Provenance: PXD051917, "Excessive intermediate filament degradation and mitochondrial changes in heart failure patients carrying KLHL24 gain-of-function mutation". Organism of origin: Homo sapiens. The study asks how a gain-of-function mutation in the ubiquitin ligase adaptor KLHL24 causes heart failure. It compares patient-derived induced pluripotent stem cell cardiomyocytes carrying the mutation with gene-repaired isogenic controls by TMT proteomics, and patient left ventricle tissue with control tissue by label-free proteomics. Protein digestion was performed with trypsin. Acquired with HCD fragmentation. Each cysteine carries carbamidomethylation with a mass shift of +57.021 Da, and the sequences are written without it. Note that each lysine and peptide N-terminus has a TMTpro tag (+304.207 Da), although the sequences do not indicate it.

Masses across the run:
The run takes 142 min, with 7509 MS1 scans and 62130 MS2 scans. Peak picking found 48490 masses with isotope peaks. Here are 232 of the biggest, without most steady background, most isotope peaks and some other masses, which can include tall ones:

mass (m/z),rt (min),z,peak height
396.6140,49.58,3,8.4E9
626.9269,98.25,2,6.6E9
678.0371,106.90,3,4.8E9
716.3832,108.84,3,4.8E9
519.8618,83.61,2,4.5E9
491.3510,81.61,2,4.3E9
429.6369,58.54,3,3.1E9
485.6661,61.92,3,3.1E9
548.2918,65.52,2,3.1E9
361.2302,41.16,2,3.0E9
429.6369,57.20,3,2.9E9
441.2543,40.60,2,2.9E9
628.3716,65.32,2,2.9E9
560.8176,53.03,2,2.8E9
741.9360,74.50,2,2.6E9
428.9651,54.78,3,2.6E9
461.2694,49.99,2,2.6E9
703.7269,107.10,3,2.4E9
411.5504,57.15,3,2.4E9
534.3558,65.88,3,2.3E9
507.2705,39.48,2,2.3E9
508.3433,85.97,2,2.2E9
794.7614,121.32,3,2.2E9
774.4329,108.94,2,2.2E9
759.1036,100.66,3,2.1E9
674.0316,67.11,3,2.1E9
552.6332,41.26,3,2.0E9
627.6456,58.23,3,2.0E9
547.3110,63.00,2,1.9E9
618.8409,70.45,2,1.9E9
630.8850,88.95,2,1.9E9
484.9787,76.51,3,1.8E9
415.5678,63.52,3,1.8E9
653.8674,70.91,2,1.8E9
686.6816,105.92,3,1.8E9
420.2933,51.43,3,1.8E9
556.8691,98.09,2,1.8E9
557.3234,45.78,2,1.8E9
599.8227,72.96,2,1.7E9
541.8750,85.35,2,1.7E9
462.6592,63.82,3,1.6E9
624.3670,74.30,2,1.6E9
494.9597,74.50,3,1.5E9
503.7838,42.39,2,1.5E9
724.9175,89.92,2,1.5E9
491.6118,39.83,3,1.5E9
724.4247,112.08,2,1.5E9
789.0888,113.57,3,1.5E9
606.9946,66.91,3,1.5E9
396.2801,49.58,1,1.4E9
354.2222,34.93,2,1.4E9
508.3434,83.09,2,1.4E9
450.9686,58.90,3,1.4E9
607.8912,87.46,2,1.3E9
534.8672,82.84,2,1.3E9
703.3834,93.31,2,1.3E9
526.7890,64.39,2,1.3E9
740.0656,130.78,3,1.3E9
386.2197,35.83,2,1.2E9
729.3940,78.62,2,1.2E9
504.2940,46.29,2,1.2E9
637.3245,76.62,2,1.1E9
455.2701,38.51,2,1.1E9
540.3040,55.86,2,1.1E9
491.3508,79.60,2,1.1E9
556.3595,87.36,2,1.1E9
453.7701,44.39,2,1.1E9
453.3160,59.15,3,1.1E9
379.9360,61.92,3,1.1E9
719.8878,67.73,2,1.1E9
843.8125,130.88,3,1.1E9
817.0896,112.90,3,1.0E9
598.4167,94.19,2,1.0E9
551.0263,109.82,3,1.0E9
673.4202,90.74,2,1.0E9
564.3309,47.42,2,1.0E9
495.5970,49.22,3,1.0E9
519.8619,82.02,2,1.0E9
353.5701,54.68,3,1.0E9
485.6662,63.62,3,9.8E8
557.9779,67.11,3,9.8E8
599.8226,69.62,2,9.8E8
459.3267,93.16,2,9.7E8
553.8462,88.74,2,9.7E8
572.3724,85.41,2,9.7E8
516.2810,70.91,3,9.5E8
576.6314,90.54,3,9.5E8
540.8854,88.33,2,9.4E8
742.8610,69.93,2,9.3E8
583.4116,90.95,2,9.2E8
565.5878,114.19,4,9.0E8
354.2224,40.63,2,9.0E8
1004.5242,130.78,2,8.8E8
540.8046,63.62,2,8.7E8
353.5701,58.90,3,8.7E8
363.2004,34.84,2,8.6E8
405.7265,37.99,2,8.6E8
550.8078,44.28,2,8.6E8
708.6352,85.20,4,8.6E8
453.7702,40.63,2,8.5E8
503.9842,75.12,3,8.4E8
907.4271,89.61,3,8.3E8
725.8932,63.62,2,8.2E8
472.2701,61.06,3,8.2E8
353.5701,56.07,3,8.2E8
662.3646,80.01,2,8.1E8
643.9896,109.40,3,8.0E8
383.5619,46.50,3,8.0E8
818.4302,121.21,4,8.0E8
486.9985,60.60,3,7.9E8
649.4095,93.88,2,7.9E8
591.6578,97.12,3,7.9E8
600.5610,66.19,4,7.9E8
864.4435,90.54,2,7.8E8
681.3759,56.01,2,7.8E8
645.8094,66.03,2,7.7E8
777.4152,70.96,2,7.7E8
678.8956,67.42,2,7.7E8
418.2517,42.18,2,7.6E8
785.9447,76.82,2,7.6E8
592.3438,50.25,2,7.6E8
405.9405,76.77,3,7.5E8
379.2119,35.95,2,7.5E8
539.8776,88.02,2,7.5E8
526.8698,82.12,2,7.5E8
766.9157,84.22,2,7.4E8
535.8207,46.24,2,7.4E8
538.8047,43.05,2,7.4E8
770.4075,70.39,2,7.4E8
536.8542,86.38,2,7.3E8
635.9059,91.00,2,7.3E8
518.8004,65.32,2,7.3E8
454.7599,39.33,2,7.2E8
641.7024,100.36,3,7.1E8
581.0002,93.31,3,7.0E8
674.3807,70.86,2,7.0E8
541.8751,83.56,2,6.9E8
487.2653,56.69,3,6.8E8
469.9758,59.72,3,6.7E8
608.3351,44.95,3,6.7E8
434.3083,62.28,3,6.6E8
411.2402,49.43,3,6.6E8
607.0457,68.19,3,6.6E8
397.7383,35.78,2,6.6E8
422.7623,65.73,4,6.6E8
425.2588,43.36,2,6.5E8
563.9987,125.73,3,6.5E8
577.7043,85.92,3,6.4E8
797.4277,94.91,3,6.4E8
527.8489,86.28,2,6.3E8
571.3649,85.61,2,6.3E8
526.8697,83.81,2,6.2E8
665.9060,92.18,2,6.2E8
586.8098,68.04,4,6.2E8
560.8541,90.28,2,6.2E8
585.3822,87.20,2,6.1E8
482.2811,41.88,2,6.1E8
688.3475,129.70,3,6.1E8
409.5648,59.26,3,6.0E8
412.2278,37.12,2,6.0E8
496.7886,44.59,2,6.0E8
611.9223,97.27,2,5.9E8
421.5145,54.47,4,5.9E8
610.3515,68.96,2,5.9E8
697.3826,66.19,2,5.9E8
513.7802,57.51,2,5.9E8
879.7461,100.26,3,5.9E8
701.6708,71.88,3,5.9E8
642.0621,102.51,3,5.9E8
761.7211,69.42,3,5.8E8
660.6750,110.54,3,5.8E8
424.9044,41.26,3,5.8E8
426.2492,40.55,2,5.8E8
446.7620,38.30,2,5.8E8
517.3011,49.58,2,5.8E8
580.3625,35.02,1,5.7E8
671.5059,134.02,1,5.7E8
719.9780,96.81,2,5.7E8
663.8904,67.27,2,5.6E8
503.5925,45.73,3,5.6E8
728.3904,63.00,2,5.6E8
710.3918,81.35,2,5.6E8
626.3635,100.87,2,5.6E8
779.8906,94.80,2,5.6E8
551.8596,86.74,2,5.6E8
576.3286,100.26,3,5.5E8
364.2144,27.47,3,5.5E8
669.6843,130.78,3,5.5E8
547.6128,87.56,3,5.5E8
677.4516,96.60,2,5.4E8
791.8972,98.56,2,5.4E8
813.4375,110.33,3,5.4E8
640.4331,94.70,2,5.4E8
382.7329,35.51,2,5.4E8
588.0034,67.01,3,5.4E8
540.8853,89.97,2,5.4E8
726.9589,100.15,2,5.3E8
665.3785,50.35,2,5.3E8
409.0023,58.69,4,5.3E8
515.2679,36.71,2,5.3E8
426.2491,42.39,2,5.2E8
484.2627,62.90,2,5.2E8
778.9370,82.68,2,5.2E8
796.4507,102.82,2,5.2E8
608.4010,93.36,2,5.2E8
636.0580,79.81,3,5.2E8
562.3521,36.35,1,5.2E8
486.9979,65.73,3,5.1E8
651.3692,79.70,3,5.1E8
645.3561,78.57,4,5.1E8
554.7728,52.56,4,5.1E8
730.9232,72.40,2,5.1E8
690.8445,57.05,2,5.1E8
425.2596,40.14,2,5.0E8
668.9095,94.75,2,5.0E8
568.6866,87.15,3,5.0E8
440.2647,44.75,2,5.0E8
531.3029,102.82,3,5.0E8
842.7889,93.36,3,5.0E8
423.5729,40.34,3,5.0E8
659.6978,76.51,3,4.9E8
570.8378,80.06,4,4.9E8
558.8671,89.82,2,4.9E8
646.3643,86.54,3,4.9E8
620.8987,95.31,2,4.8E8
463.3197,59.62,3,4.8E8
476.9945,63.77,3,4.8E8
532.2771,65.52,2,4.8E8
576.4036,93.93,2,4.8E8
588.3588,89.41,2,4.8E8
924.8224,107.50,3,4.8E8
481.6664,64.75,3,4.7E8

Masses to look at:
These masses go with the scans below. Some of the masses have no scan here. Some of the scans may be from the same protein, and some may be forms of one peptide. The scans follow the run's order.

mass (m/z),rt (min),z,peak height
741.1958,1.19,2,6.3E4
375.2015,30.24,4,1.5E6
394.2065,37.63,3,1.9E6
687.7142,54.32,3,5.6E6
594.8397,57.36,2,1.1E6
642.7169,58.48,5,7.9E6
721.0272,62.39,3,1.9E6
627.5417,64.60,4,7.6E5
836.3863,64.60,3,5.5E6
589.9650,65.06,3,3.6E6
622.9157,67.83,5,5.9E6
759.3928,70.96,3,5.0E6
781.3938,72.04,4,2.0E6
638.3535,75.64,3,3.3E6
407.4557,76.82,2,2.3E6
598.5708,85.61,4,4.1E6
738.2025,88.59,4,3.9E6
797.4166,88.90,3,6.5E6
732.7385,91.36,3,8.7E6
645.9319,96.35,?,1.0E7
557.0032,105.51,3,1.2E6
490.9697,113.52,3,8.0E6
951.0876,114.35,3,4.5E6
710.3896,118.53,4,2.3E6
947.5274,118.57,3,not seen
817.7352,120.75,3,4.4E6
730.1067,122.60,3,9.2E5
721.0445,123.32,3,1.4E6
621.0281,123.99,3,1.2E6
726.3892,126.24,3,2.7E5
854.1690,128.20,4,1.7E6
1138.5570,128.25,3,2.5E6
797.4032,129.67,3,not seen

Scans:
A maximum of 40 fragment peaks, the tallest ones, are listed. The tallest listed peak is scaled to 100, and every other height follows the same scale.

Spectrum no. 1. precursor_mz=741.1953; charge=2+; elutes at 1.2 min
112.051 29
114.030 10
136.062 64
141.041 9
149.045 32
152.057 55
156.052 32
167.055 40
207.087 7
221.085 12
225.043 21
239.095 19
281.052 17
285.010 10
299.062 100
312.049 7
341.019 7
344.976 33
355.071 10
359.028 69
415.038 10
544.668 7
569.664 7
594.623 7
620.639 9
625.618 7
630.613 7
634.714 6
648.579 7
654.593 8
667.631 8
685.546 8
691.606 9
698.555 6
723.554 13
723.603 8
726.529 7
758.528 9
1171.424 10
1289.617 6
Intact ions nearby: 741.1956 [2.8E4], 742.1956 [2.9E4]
Fragment ions: -
Sequence: none found

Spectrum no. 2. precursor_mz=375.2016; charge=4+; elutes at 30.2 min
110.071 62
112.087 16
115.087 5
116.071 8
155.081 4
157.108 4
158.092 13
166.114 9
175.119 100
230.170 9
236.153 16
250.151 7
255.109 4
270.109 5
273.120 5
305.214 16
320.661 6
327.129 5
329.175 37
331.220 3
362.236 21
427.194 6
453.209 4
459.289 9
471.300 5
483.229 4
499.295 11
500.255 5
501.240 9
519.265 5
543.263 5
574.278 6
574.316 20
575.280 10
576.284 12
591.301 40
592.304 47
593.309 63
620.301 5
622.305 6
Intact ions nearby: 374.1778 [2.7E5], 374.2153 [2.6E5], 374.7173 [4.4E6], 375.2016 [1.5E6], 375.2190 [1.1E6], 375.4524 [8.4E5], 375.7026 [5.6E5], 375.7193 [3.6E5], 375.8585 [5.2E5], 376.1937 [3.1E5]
Fragment ions: 110.071 [immonium H], 112.087 [immonium R-NH3], 157.108 [y(1)-H2O], 158.092 [y(1)-NH3], 166.114 [y(2)^2], 175.119 [y(1)], 250.151 [b(2)^2], 305.214 [whole tag], 320.661 [y(5)-NH3^2], 327.129 [internal-DPN], 329.175 [y(5)^2], 331.220 [y(2)], 362.236 [b(1)], 471.300 [a(2)], 483.229 [internal-PNDR], 499.295 [b(2)], 500.255 [y(8)^2], 543.263 [y(4)-NH3], 575.280 [b(8)-H2O^2]
Sequence: GHVQDPNDRR (0.99)

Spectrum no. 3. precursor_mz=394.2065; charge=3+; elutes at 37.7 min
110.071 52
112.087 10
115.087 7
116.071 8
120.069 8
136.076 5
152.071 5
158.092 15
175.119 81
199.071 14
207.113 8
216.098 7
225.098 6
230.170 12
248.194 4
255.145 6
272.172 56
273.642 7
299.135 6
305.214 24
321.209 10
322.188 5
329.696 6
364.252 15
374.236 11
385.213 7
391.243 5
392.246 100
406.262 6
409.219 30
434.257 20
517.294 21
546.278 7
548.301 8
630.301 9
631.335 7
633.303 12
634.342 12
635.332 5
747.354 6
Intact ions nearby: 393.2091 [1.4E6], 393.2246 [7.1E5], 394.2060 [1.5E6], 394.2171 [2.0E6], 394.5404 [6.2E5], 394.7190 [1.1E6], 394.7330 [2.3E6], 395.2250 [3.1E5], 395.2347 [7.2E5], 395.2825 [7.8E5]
Fragment ions: 110.071 [immonium H], 112.087 [immonium R-NH3], 158.092 [y(1)-NH3], 175.119 [y(1)], 273.642 [y(4)^2], 305.214 [whole tag], 322.188 [y(2)], 406.262 [a(1)], 409.219 [y(3)], 434.257 [b(1)], 546.278 [y(4)], 548.301 [b(2)], 635.332 [b(3)], 747.354 [y(6)]
Sequence: ENSHSFR (0.99)

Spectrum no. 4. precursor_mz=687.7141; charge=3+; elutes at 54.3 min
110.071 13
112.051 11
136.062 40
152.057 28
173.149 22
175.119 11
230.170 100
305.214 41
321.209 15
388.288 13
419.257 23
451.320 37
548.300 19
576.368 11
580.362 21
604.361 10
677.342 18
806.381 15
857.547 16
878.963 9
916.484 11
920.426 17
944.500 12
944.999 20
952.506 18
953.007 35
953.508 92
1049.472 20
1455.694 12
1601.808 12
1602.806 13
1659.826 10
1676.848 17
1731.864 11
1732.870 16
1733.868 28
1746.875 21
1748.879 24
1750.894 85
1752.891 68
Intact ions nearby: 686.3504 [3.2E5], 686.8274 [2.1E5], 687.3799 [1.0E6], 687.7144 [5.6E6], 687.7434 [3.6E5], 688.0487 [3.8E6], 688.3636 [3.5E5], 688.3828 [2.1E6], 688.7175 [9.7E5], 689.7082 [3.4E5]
Fragment ions: 305.214 [whole tag], 419.257 [b(1)], 451.320 [y(1)], 548.300 [b(2)], 580.362 [y(2)], 677.342 [b(3)], 806.381 [b(4)], 920.426 [b(5)], 1049.472 [b(6)]
Sequence: NEEENEKEK (0.99)

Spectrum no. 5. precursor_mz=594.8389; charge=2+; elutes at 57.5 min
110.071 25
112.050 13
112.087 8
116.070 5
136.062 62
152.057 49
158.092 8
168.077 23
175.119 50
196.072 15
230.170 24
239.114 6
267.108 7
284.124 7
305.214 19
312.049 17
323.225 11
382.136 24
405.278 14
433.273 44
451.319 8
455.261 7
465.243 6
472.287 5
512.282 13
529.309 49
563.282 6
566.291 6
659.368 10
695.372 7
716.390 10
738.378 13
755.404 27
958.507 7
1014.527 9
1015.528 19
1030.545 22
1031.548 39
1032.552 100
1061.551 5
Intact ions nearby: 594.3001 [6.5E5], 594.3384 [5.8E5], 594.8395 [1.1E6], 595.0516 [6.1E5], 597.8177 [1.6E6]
Fragment ions: 112.087 [immonium R-NH3], 158.092 [y(1)-NH3], 175.119 [y(1)], 284.124 [internal-PEG], 305.214 [whole tag], 405.278 [a(1)], 433.273 [b(1)], 455.261 [y(4)-NH3], 472.287 [y(4)], 512.282 [y(5)-NH3], 529.309 [y(5)], 659.368 [b(3)], 716.390 [b(4)], 738.378 [y(7)-NH3], 755.404 [y(7)]
Sequence: QPEGPSLR via the M+1 peak (0.98)

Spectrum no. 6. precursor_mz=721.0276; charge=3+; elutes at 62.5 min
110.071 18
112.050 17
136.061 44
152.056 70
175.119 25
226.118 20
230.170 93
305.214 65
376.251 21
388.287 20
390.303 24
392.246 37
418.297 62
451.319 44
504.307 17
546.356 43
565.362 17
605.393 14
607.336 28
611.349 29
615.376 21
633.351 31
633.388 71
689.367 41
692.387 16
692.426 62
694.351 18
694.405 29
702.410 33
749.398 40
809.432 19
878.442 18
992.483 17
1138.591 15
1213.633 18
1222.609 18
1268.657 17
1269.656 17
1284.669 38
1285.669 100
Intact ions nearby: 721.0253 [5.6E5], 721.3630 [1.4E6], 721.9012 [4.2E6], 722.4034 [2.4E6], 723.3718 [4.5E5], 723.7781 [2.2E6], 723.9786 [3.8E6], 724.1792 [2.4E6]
Fragment ions: 305.214 [whole tag], 376.251 [b(1)], 451.319 [y(1)], 504.307 [b(2)], 611.349 [y(2)]
Sequence: AQGTDNSDQSEICK (0.90)

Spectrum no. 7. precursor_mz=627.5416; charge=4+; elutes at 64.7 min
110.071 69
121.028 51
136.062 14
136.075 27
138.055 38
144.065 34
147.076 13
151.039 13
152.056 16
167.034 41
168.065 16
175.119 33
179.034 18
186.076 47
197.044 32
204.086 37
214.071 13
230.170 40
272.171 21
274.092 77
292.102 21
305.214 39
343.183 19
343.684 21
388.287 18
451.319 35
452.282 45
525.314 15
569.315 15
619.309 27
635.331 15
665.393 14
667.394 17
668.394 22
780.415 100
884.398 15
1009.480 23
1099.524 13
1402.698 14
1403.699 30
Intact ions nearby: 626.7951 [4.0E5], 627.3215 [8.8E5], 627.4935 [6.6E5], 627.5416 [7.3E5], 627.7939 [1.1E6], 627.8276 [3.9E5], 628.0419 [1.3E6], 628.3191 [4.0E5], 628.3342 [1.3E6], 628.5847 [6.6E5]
Fragment ions: 110.071 [immonium H], 138.055 [oxonium HexNAc fragment], 144.065 [oxonium HexNAc fragment], 168.065 [oxonium HexNAc-2H2O], 175.119 [y(1)], 186.076 [oxonium HexNAc-H2O], 204.086 [oxonium HexNAc], 272.171 [y(2)], 274.092 [oxonium NeuAc-H2O], 292.102 [oxonium NeuAc], 305.214 [whole tag], 452.282 [b(1)], 665.393 [b(4)], 780.415 [Y0^2], 1009.480 [y(10)]
Sequence: FVGGAENT(O-HexNAc1Hex1NeuAc2)AHPR (0.90)

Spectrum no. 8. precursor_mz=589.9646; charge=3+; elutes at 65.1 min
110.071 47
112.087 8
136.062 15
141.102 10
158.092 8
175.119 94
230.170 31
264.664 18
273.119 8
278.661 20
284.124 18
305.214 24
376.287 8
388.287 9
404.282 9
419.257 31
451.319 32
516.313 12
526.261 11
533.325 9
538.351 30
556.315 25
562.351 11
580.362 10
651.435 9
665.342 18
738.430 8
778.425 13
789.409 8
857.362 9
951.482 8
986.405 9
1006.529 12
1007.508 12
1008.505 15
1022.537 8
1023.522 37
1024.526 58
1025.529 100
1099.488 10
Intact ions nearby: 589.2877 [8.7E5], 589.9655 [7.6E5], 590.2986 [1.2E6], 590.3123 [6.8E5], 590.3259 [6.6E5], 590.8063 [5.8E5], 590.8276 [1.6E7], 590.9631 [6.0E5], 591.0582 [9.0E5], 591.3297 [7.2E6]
Fragment ions: 110.071 [immonium H], 112.087 [immonium R-NH3], 158.092 [y(1)-NH3], 175.119 [y(1)], 278.661 [b(2)^2], 305.214 [whole tag], 419.257 [b(1)], 526.261 [y(4)], 556.315 [b(2)], 857.362 [y(7)], 986.405 [y(8)], 1099.488 [y(9)]
Sequence: NHLLESEDSYTR (0.99)

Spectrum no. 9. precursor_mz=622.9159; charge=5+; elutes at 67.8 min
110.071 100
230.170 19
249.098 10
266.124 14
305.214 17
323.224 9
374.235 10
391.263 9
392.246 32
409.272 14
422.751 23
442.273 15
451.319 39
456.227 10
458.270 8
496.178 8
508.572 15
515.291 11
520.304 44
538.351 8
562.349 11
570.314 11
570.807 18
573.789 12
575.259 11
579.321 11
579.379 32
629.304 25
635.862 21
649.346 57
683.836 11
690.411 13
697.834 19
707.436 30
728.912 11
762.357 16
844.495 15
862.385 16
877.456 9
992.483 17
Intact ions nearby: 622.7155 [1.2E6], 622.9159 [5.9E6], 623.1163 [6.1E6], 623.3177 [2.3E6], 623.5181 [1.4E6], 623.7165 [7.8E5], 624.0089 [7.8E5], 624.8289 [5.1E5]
Fragment ions: 110.071 [immonium H], 266.124 [internal-HQ], 305.214 [whole tag], 392.246 [b(1)], 422.751 [y(4)^2], 451.319 [y(1)], 458.270 [y(5)^2], 496.178 [internal-DDHQ], 508.572 [b(10)^3], 515.291 [y(6)^2], 520.304 [b(2)], 562.349 [y(2)-NH3], 570.807 [y(7)-NH3^2], 579.321 [y(7)^2], 579.379 [y(2)], 629.304 [b(8)^2], 635.862 [y(8)^2], 649.346 [b(3)], 690.411 [y(3)-NH3], 697.834 [b(9)^2], 707.436 [y(3)], 728.912 [y(10)^2], 762.357 [b(10)^2], 844.495 [y(4)], 862.385 [b(12)-H2O^2], 877.456 [b(5)], 992.483 [b(6)]
Sequence: SQEIDDHQHEMSVLQNAHQQK (0.99)

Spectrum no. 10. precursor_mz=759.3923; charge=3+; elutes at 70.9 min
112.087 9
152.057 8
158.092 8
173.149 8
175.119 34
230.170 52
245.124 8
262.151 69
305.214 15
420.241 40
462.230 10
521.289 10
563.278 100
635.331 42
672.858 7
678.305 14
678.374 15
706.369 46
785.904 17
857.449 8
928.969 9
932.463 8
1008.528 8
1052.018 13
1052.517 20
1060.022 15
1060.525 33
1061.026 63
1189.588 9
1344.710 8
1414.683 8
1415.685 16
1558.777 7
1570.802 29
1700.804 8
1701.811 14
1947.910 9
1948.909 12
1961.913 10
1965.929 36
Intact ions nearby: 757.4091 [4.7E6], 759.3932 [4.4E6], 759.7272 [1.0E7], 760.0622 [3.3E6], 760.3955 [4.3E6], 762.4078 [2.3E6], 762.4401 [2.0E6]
Fragment ions: 112.087 [immonium R-NH3], 158.092 [y(1)-NH3], 175.119 [y(1)], 245.124 [y(2)-NH3], 262.151 [y(2)], 305.214 [whole tag], 420.241 [b(1)], 462.230 [y(4)], 521.289 [b(2)], 563.278 [y(5)], 635.331 [b(3)], 672.858 [y(9)^2], 678.305 [y(6)], 678.374 [a(4)], 706.369 [b(4)], 785.904 [y(11)^2], 857.449 [b(10)^2], 928.969 [y(14)^2], 932.463 [b(6)], 1008.528 [internal-PESFKD], 1344.710 [y(9)], 1570.802 [y(11)]
Sequence: DTNAPESFKDTAESR (0.99)

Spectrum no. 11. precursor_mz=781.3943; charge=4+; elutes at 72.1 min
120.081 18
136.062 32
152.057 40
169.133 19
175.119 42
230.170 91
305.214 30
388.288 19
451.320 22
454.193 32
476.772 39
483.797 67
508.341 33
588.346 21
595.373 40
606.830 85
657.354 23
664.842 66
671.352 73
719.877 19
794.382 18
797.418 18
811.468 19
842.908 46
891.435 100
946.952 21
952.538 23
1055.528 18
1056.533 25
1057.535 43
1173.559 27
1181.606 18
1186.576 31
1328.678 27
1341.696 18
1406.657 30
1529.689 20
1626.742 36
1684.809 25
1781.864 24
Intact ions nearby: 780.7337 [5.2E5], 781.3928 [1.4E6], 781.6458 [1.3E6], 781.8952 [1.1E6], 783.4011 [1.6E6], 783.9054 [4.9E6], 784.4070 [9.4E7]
Fragment ions: 120.081 [immonium F], 175.119 [y(1)], 305.214 [whole tag], 454.193 [internal-PPSGD], 476.772 [y(5)^2], 483.797 [b(3)^2], 606.830 [b(5)^2], 664.842 [y(9)^2], 671.352 [b(6)^2], 719.877 [b(7)^2], 794.382 [y(12)^2], 842.908 [y(13)^2], 891.435 [y(14)^2], 946.952 [y(15)-H2O^2], 952.538 [y(5)], 1181.606 [y(8)], 1328.678 [y(9)], 1341.696 [b(6)], 1684.809 [y(13)], 1781.864 [y(14)]
Sequence: KNDMDEPPSGDFGGDEEKSR (0.90)

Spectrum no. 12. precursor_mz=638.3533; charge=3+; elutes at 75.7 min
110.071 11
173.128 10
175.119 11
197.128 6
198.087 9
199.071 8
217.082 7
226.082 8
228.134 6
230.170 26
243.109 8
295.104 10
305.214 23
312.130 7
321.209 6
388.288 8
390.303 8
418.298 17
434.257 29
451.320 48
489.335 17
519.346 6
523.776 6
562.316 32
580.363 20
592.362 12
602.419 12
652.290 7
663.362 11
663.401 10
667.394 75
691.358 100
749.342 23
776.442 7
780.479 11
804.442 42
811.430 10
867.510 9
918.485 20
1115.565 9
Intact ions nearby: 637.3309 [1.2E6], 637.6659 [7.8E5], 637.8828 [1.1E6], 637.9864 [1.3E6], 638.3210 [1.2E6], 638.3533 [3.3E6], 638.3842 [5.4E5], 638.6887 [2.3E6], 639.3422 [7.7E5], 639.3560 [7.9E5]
Fragment ions: 199.071 [internal-SE-H2O], 217.082 [internal-SE], 228.134 [internal-LN], 243.109 [internal-NQ], 305.214 [whole tag], 434.257 [b(1)], 451.320 [y(1)], 562.316 [b(2)], 580.363 [y(2)], 663.362 [a(3)], 667.394 [y(3)], 691.358 [b(3)], 776.442 [a(4)], 780.479 [y(4)], 804.442 [b(4)], 867.510 [y(5)], 918.485 [b(5)], 1115.565 [b(7)-H2O]
Sequence: EQELNQSISEK (0.99)

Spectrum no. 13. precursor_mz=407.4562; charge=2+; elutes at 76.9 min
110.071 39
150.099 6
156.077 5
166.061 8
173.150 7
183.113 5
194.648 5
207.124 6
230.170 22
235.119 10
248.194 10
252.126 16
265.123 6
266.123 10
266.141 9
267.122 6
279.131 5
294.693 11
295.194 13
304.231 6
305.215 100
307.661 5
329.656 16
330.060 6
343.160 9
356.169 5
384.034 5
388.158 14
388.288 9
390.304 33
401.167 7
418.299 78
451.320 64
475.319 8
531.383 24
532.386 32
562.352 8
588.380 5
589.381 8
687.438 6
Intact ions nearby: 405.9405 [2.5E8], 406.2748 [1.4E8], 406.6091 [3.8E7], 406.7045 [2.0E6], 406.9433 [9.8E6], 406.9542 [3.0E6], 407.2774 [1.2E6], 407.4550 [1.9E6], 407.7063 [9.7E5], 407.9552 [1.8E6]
Fragment ions: -
Sequence: no confident match

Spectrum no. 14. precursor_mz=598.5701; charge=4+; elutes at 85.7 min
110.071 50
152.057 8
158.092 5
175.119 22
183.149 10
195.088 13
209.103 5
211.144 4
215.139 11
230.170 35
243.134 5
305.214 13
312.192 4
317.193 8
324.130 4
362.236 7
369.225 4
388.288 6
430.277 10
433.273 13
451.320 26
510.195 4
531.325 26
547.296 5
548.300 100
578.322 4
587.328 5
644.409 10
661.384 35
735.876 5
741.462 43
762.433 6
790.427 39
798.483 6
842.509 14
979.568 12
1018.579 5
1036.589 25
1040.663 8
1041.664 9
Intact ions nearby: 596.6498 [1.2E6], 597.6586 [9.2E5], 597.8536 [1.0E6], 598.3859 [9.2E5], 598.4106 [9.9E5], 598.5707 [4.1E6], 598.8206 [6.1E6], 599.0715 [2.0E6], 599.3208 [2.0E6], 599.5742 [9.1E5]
Fragment ions: 110.071 [immonium H], 158.092 [y(1)-NH3], 175.119 [y(1)], 183.149 [internal-PL-CO], 195.088 [internal-HG], 209.103 [internal-AH], 211.144 [internal-PL], 215.139 [internal-LT], 243.134 [internal-LE], 305.214 [whole tag], 312.192 [internal-TPL], 317.193 [y(3)], 324.130 [internal-DAH], 362.236 [b(1)], 430.277 [y(4)], 433.273 [b(2)], 531.325 [y(5)], 548.300 [b(3)], 578.322 [y(11)-H2O^2], 587.328 [y(11)^2], 644.409 [y(6)], 661.384 [b(4)], 735.876 [y(14)-H2O^2], 741.462 [y(7)], 762.433 [a(5)], 790.427 [b(5)], 842.509 [y(8)], 979.568 [y(9)], 1018.579 [y(10)-H2O], 1036.589 [y(10)]
Sequence: GADLEIEDAHGHTPLTLAAR (0.99)

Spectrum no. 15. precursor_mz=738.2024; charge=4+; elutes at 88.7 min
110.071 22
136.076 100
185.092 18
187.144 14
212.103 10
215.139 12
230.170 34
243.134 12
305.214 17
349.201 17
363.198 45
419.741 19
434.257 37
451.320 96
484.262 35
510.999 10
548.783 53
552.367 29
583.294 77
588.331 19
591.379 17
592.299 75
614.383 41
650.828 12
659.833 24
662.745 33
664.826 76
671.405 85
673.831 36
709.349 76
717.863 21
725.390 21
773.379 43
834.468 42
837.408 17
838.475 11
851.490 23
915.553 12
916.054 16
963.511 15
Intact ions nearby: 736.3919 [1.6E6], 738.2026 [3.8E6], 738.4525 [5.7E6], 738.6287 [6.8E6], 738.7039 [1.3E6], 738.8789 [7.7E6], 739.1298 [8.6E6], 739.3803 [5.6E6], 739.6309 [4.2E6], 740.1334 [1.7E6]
Fragment ions: 136.076 [immonium Y], 305.214 [whole tag], 451.320 [y(1)], 510.999 [b(5)^3], 552.367 [y(2)], 591.379 [b(7)^3], 662.745 [b(9)^3], 834.468 [y(6)-NH3], 851.490 [y(6)]
Sequence: KTKPYIQVDIGGGQTK (0.90)
Another precursor seems to contribute: EPGHLEESYAQQTTLEYGYK (4+), giving 588.331 [b(3)], 614.383 [y(2)], 671.405 [y(3)], 725.390 [b(4)], 838.475 [b(5)], 963.511 [y(5)]

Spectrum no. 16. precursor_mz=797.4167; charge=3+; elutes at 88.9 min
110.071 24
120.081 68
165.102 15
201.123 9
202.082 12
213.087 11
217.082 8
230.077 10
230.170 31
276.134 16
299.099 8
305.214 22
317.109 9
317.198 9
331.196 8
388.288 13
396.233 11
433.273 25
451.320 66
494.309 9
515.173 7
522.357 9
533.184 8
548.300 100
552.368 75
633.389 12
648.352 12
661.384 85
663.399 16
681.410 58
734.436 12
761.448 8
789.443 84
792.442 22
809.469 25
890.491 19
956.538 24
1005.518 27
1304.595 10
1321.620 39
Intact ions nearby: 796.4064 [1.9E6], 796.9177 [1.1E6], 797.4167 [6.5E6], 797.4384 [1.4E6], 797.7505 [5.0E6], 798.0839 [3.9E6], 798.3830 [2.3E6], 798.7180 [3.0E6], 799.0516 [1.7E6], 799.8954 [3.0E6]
Fragment ions: 120.081 [immonium F], 202.082 [internal-NS], 217.082 [internal-TD], 230.077 [internal-DN], 276.134 [internal-FQ], 299.099 [internal-DNS-H2O], 305.214 [whole tag], 317.109 [internal-DNS], 396.233 [y(4)-H2O^2], 433.273 [b(1)], 451.320 [y(1)], 548.300 [b(2)], 552.368 [y(2)], 633.389 [a(3)], 661.384 [b(3)], 663.399 [y(3)-H2O], 681.410 [y(3)], 761.448 [a(4)], 789.443 [b(4)], 792.442 [y(4)-NH3], 809.469 [y(4)], 890.491 [b(5)], 956.538 [y(5)], 1005.518 [b(6)], 1304.595 [b(9)-NH3], 1321.620 [b(9)]
Sequence: QDIQTDNSDIFQETK (0.99)

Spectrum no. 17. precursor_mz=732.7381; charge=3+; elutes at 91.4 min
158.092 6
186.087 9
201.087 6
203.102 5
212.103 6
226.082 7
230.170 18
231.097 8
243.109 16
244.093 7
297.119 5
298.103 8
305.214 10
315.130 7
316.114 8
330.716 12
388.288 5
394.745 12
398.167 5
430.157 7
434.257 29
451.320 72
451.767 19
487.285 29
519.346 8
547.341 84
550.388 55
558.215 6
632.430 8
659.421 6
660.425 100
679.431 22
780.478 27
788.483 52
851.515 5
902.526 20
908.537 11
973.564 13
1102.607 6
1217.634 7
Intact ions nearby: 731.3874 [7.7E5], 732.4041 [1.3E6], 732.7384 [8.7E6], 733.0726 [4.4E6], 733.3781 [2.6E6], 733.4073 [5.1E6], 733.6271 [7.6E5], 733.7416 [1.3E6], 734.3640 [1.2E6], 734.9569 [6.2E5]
Fragment ions: 158.092 [internal-NA-CO], 186.087 [internal-NA], 201.087 [internal-AE], 203.102 [internal-TE-CO], 231.097 [internal-TE], 243.109 [internal-QN], 244.093 [internal-DAG], 297.119 [internal-NAE-H2O], 298.103 [internal-AED-H2O], 305.214 [whole tag], 315.130 [internal-NAE], 316.114 [internal-AED], 430.157 [internal-NAED], 434.257 [b(1)], 451.320 [y(1)], 519.346 [a(2)], 547.341 [b(2)], 550.388 [y(2)], 632.430 [a(3)], 660.425 [b(3)], 679.431 [y(3)], 780.478 [y(4)], 788.483 [b(4)], 851.515 [y(5)], 902.526 [b(5)], 908.537 [y(6)], 973.564 [b(6)], 1102.607 [b(7)], 1217.634 [b(8)]
Sequence: ELIQNAEDAGATEVK (0.99)

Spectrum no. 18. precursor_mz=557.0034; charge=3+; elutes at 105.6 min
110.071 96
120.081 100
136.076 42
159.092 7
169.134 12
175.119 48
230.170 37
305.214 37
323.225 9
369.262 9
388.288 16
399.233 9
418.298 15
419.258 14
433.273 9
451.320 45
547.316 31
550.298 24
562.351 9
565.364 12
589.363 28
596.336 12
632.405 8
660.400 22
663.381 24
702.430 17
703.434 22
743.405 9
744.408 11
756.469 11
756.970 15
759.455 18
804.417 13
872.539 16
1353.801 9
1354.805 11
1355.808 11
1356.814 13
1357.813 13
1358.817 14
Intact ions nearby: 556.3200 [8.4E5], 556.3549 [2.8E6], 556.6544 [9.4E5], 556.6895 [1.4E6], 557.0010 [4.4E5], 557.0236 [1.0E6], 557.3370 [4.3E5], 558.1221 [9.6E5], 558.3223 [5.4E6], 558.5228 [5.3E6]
Fragment ions: 110.071 [immonium H], 175.119 [y(1)], 305.214 [whole tag], 399.233 [b(4)^2], 433.273 [b(1)], 547.316 [b(2)], 632.405 [a(3)], 660.400 [b(3)], 759.455 [y(6)], 872.539 [y(7)]
Sequence: QNLHLMLNIIR (0.99)

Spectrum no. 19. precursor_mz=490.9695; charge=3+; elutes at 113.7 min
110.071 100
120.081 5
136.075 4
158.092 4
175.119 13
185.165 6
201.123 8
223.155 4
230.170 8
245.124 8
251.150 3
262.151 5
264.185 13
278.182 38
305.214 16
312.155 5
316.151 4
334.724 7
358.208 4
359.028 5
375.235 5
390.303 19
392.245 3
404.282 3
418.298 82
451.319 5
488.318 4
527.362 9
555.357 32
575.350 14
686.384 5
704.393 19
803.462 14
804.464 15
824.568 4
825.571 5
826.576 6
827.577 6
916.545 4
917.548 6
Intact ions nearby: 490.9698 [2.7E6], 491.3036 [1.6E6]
Fragment ions: 110.071 [immonium H], 158.092 [y(1)-NH3], 175.119 [y(1)], 201.123 [internal-SL], 223.155 [internal-HL-CO], 245.124 [y(2)-NH3], 251.150 [internal-HL], 262.151 [y(2)], 278.182 [b(2)^2], 305.214 [whole tag], 316.151 [internal-VES], 334.724 [b(3)^2], 358.208 [y(3)-NH3], 375.235 [y(3)], 390.303 [a(1)], 418.298 [b(1)], 488.318 [y(4)], 527.362 [a(2)], 555.357 [b(2)], 575.350 [y(5)], 686.384 [y(6)-H2O], 704.393 [y(6)], 803.462 [y(7)], 916.545 [y(8)]
Sequence: LHLVESLLSR (0.99)

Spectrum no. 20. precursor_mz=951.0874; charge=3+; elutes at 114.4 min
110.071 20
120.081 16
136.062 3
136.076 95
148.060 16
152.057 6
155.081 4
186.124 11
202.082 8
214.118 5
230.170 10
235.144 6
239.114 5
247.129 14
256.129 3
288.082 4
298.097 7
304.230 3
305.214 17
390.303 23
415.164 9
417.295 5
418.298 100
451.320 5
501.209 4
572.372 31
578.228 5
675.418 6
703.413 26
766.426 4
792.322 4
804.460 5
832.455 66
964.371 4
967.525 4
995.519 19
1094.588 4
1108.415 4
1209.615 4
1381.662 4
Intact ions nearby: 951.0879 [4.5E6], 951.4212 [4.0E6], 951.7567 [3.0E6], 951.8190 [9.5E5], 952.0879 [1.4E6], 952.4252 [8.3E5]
Fragment ions: 110.071 [immonium H], 120.081 [immonium F], 136.076 [immonium Y], 148.060 [y(1)], 155.081 [internal-PG], 186.124 [internal-NV-CO], 202.082 [internal-SN], 214.118 [internal-NV], 239.114 [internal-HT], 247.129 [y(2)], 288.082 [internal-DGD], 298.097 [internal-CH], 305.214 [whole tag], 390.303 [a(1)], 415.164 [internal-PGME], 418.298 [b(1)], 501.209 [internal-HTFD], 572.372 [b(3)], 578.228 [internal-PGMEY], 675.418 [a(4)], 703.413 [b(4)], 804.460 [a(5)], 832.455 [b(5)], 967.525 [a(6)], 995.519 [b(6)], 1094.588 [b(7)], 1209.615 [b(8)], 1381.662 [b(10)]
Sequence: LPGMEYVDGDFQCHTFDSSNVE (0.90)

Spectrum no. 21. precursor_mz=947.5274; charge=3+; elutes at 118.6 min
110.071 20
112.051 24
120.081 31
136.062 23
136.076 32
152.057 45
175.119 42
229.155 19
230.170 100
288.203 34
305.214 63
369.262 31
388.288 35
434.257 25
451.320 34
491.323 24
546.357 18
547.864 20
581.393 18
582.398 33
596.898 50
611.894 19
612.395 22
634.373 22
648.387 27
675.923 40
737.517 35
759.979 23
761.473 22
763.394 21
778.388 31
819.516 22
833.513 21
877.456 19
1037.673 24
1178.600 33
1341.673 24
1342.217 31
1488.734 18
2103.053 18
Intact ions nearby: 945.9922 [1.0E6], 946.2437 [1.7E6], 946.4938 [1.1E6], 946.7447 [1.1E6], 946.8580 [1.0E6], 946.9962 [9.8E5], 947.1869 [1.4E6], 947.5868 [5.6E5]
Fragment ions: 120.081 [immonium F], 136.076 [immonium Y], 175.119 [y(1)], 288.203 [y(2)], 305.214 [whole tag], 369.262 [b(1)^2], 491.323 [b(3)^2], 547.864 [b(4)^2], 611.894 [b(5)^2], 612.395 [b(5)^2 isotope], 675.923 [b(6)^2], 737.517 [b(1)], 763.394 [y(7)], 1178.600 [y(11)], 1341.673 [y(12)], 1488.734 [y(13)]
Sequence: KPFLQQFYSQTVSTASELR via the M+2 peak (0.90)

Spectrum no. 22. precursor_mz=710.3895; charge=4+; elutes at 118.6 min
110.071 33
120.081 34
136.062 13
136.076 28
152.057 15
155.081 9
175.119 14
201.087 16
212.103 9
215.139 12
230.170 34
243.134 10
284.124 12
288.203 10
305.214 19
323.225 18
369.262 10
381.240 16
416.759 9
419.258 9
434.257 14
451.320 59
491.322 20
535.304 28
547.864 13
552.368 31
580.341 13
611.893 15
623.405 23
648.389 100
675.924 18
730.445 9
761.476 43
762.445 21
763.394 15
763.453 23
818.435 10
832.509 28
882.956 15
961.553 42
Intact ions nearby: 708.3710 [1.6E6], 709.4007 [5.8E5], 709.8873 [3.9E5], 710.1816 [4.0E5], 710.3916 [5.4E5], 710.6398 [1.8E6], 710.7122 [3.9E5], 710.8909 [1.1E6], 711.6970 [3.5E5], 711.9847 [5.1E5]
Fragment ions: 201.087 [internal-AE], 215.139 [internal-TL], 243.134 [internal-EI], 305.214 [whole tag], 434.257 [b(1)], 451.320 [y(1)], 535.304 [b(2)], 552.368 [y(2)], 623.405 [y(3)], 648.389 [b(3)], 761.476 [b(4)], 818.435 [y(11)^2], 832.509 [b(5)], 882.956 [y(12)^2], 961.553 [b(6)]
Sequence: ETLIAEIEELDRQNQEATK (0.99)

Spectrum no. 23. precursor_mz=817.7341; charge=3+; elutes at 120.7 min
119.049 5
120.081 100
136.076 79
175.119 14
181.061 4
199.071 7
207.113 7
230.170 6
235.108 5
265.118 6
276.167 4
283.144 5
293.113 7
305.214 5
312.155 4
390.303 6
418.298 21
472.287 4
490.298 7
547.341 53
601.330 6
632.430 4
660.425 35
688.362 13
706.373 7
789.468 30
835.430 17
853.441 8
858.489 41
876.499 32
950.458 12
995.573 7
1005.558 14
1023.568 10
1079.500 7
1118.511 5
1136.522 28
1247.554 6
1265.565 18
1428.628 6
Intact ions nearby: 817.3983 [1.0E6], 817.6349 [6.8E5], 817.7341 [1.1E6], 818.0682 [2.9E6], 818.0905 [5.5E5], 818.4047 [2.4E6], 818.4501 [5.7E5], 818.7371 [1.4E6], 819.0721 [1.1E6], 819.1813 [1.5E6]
Fragment ions: -
Sequence: none found

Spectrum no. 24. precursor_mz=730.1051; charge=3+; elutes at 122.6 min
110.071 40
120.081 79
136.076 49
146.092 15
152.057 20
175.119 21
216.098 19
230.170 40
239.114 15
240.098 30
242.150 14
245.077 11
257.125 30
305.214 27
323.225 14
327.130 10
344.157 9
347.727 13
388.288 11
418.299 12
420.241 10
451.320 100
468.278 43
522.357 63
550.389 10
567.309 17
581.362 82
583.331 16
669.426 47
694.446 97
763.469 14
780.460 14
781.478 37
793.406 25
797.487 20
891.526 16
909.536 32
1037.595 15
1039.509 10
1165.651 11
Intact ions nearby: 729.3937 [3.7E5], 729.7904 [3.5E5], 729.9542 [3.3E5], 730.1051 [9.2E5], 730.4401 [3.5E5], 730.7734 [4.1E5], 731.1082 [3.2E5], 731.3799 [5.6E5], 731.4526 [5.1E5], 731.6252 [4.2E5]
Fragment ions: 120.081 [immonium F], 136.076 [immonium Y], 216.098 [internal-SQ], 242.150 [internal-QL], 257.125 [internal-QQ], 305.214 [whole tag], 344.157 [internal-SQQ], 451.320 [y(1)], 468.278 [b(1)], 522.357 [y(2)], 581.362 [b(2)], 669.426 [y(3)], 694.446 [b(3)], 763.469 [b(4)-H2O], 780.460 [y(4)-NH3], 781.478 [b(4)], 797.487 [y(4)], 891.526 [b(5)-H2O], 909.536 [b(5)], 1037.595 [b(6)], 1165.651 [b(7)]
Sequence: YILSQQQLLQFAK (0.99)

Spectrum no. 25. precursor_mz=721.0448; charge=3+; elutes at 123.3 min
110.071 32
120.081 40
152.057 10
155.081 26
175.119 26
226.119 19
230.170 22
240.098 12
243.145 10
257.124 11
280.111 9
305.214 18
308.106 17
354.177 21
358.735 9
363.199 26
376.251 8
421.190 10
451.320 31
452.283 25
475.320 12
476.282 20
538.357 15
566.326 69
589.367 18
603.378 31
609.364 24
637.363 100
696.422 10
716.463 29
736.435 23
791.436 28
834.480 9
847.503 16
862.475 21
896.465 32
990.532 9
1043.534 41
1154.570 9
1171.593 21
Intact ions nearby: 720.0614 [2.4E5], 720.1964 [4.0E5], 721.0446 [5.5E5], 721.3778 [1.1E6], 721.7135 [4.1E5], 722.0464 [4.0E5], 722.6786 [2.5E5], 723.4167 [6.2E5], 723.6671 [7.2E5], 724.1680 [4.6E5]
Fragment ions: 120.081 [immonium F], 155.081 [internal-PG], 175.119 [y(1)], 226.119 [internal-APG], 257.124 [internal-QQ], 280.111 [internal-FC-CO], 305.214 [whole tag], 308.106 [internal-FC], 354.177 [internal-PGAQ], 363.199 [y(3)], 421.190 [internal-CFL], 452.283 [b(1)], 476.282 [y(4)], 566.326 [b(2)], 589.367 [y(5)], 609.364 [a(3)], 637.363 [b(3)], 736.435 [y(6)], 791.436 [b(5)], 834.480 [a(6)], 862.475 [b(6)], 896.465 [y(7)], 990.532 [b(7)], 1043.534 [y(8)], 1154.570 [y(9)-NH3], 1171.593 [y(9)]
Sequence: FNAPGAQQFCFLLSTR (0.99)

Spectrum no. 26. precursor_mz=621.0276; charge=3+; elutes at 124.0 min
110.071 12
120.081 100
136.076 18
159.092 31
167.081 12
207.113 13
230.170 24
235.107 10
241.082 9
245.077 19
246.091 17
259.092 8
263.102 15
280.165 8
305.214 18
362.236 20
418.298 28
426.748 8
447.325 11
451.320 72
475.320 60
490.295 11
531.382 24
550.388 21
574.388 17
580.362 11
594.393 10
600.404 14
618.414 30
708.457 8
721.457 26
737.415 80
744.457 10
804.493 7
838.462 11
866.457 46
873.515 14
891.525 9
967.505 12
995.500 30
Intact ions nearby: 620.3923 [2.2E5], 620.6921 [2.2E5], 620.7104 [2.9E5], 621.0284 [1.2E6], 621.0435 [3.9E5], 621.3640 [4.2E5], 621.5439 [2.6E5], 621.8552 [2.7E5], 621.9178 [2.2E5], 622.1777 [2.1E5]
Fragment ions: 120.081 [immonium F], 159.092 [immonium W], 305.214 [whole tag], 418.298 [b(1)], 451.320 [y(1)], 531.382 [b(2)], 550.388 [y(2)], 600.404 [b(3)-H2O], 618.414 [b(3)], 708.457 [y(4)], 804.493 [b(4)], 873.515 [b(5)-H2O], 891.525 [b(5)]
Sequence: LLSWSFDGTVK (0.99)

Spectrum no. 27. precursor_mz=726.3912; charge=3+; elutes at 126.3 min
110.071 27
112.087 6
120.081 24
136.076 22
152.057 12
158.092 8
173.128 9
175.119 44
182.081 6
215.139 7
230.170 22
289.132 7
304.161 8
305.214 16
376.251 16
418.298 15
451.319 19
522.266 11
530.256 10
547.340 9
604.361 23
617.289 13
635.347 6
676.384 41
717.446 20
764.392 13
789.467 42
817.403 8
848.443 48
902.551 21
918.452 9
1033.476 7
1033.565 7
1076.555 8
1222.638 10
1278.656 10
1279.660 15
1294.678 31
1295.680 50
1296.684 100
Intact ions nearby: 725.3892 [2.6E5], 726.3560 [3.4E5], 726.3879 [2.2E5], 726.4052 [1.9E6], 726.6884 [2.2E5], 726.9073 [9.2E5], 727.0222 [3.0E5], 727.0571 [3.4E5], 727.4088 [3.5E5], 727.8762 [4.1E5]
Fragment ions: 112.087 [immonium R-NH3], 158.092 [y(1)-NH3], 175.119 [y(1)], 304.161 [y(2)], 305.214 [whole tag], 418.298 [b(1)], 530.256 [y(4)], 547.340 [b(2)], 617.289 [y(5)], 676.384 [b(3)], 789.467 [b(4)], 817.403 [y(7)], 902.551 [b(5)], 918.452 [y(8)], 1033.476 [y(9)]
Sequence: LEELILEDTSLSPEER (0.99)
Another precursor seems to contribute: AIDLMNALMR (2+), giving 604.361 [b(3)], 717.446 [b(4)], 848.443 [y(7)], 1033.565 [b(7)], 1076.555 [y(9)]

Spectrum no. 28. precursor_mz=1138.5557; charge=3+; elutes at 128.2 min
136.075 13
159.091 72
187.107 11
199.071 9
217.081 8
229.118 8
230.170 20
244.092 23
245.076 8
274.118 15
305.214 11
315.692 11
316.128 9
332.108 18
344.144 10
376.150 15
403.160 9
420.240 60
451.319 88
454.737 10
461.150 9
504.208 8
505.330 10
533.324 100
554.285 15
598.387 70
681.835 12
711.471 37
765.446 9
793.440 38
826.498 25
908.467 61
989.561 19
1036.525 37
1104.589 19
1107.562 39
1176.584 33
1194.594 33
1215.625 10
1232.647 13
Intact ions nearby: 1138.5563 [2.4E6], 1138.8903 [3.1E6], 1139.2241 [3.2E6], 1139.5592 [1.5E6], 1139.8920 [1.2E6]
Fragment ions: 136.075 [immonium Y], 159.091 [immonium W], 199.071 [internal-ES-H2O], 217.081 [internal-ES], 229.118 [internal-VE], 244.092 [internal-DQ], 245.076 [internal-ED], 274.118 [internal-SW], 305.214 [whole tag], 316.128 [internal-WE], 332.108 [internal-SED], 344.144 [internal-EDV], 376.150 [internal-PYD], 403.160 [internal-SWE], 420.240 [b(1)], 451.319 [y(1)], 461.150 [internal-ESED], 504.208 [internal-PYDQ], 505.330 [a(2)], 533.324 [b(2)], 598.387 [y(2)], 711.471 [y(3)], 765.446 [a(4)], 793.440 [b(4)], 826.498 [y(4)], 908.467 [b(5)], 989.561 [y(5)], 1036.525 [b(6)], 1104.589 [y(6)], 1107.562 [b(7)], 1176.584 [b(8)-H2O], 1194.594 [b(8)], 1215.625 [y(7)-NH3], 1232.647 [y(7)]
Sequence: DLPYDQASWESEDVEIQDYDLFK (0.99)

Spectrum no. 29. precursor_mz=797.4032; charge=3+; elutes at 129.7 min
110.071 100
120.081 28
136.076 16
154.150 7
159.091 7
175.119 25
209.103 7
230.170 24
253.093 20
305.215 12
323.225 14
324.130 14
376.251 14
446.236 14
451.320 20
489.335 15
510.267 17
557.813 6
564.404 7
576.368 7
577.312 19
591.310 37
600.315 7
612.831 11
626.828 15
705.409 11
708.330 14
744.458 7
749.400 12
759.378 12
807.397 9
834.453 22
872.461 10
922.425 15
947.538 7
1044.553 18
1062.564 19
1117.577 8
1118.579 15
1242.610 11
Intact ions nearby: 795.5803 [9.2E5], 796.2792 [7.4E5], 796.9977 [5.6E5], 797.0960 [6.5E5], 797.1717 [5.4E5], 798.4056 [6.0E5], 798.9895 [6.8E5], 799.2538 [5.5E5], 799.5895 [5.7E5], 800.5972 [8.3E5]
Fragment ions: -
Sequence: unknown

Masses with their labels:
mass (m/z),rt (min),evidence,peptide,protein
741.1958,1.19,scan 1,not assigned,-
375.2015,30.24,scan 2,GHVQDPNDRR,NAA25
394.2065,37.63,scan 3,ENSHSFR,SACS (or a close relative)
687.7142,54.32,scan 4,NEEENEKEK,ECPAS
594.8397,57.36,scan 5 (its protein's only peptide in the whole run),QPEGPSLR via the M+1 peak,AP5Z1 (rests on one peptide)
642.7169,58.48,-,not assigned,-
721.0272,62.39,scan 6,AQGTDNSDQSEICK,TRIP11
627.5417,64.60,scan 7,FVGGAENT(O-HexNAc1Hex1NeuAc2)AHPR,IGFBP5
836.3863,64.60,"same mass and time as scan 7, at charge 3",FVGGAENT(O-HexNAc1Hex1NeuAc2)AHPR,IGFBP5
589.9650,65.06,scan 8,NHLLESEDSYTR,TRIP11
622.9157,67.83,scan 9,SQEIDDHQHEMSVLQNAHQQK,TRIP11
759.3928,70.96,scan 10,DTNAPESFKDTAESR,TRIP11
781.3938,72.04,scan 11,KNDMDEPPSGDFGGDEEKSR,CHD4
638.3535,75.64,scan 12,EQELNQSISEK,TRIP11
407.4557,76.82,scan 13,not assigned,-
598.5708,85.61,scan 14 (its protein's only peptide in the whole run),GADLEIEDAHGHTPLTLAAR,ANKRD50 (rests on one peptide)
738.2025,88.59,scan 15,KTKPYIQVDIGGGQTK,HSPA5
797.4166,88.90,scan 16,QDIQTDNSDIFQETK,TRIP11
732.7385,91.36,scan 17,ELIQNAEDAGATEVK,SACS
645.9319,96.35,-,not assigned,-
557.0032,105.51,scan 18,QNLHLMLNIIR,SACS
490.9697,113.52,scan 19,LHLVESLLSR,ECPAS
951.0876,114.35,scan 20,LPGMEYVDGDFQCHTFDSSNVE,IGFBP5
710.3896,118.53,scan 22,ETLIAEIEELDRQNQEATK,TRIP11
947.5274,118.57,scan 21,KPFLQQFYSQTVSTASELR via the M+2 peak,-
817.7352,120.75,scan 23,not assigned,-
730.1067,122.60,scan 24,YILSQQQLLQFAK,SACS
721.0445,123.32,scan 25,FNAPGAQQFCFLLSTR,CHD4 (or a close relative)
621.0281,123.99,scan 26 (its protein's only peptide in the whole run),LLSWSFDGTVK,APAF1 (rests on one peptide)
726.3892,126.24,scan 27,LEELILEDTSLSPEER,NAA25
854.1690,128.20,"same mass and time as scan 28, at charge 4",DLPYDQASWESEDVEIQDYDLFK,CHD4
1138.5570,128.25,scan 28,DLPYDQASWESEDVEIQDYDLFK,CHD4
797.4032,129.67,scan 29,not assigned,-

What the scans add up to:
- Scans 2 and 27: 2 peptides of N-alpha-acetyltransferase 25, NatB auxiliary subunit (NAA25, Q14CX7). These scans cover residues 5-14 and 920-935 of its 972 residues.
- Scans 3, 17, 18 and 24: 4 peptides of Sacsin (SACS, Q9NZJ4). These scans cover residues 116-130, 1354-1364, 2263-2269 and 3593-3605 of its 4579 residues. 1 of the peptides could also come from a close relative.
- Scans 4 and 19: 2 peptides of Proteasome adapter and scaffold protein ECM29 (ECPAS, Q5VYK3). These scans cover residues 838-847 and 1677-1685 of its 1845 residues.
- Scans 6, 8, 9, 10, 12, 16 and 22: 7 peptides of Thyroid receptor-interacting protein 11 (TRIP11, Q15643). These scans cover residues 200-213, 226-246, 480-509, 984-998, 1586-1597 and 1898-1912 of its 1979 residues.
- Scans 7 and 20: 2 peptides of Insulin-like growth factor-binding protein 5 (IGFBP5, P24593). These scans cover residues 165-176 and 251-272 of its 272 residues.
- Scans 11, 25 and 28: 3 peptides of Chromodomain-helicase-DNA-binding protein 4 (CHD4, Q14839). These scans cover residues 577-596, 646-668 and 1112-1127 of its 1912 residues. 1 of the peptides could also come from a close relative.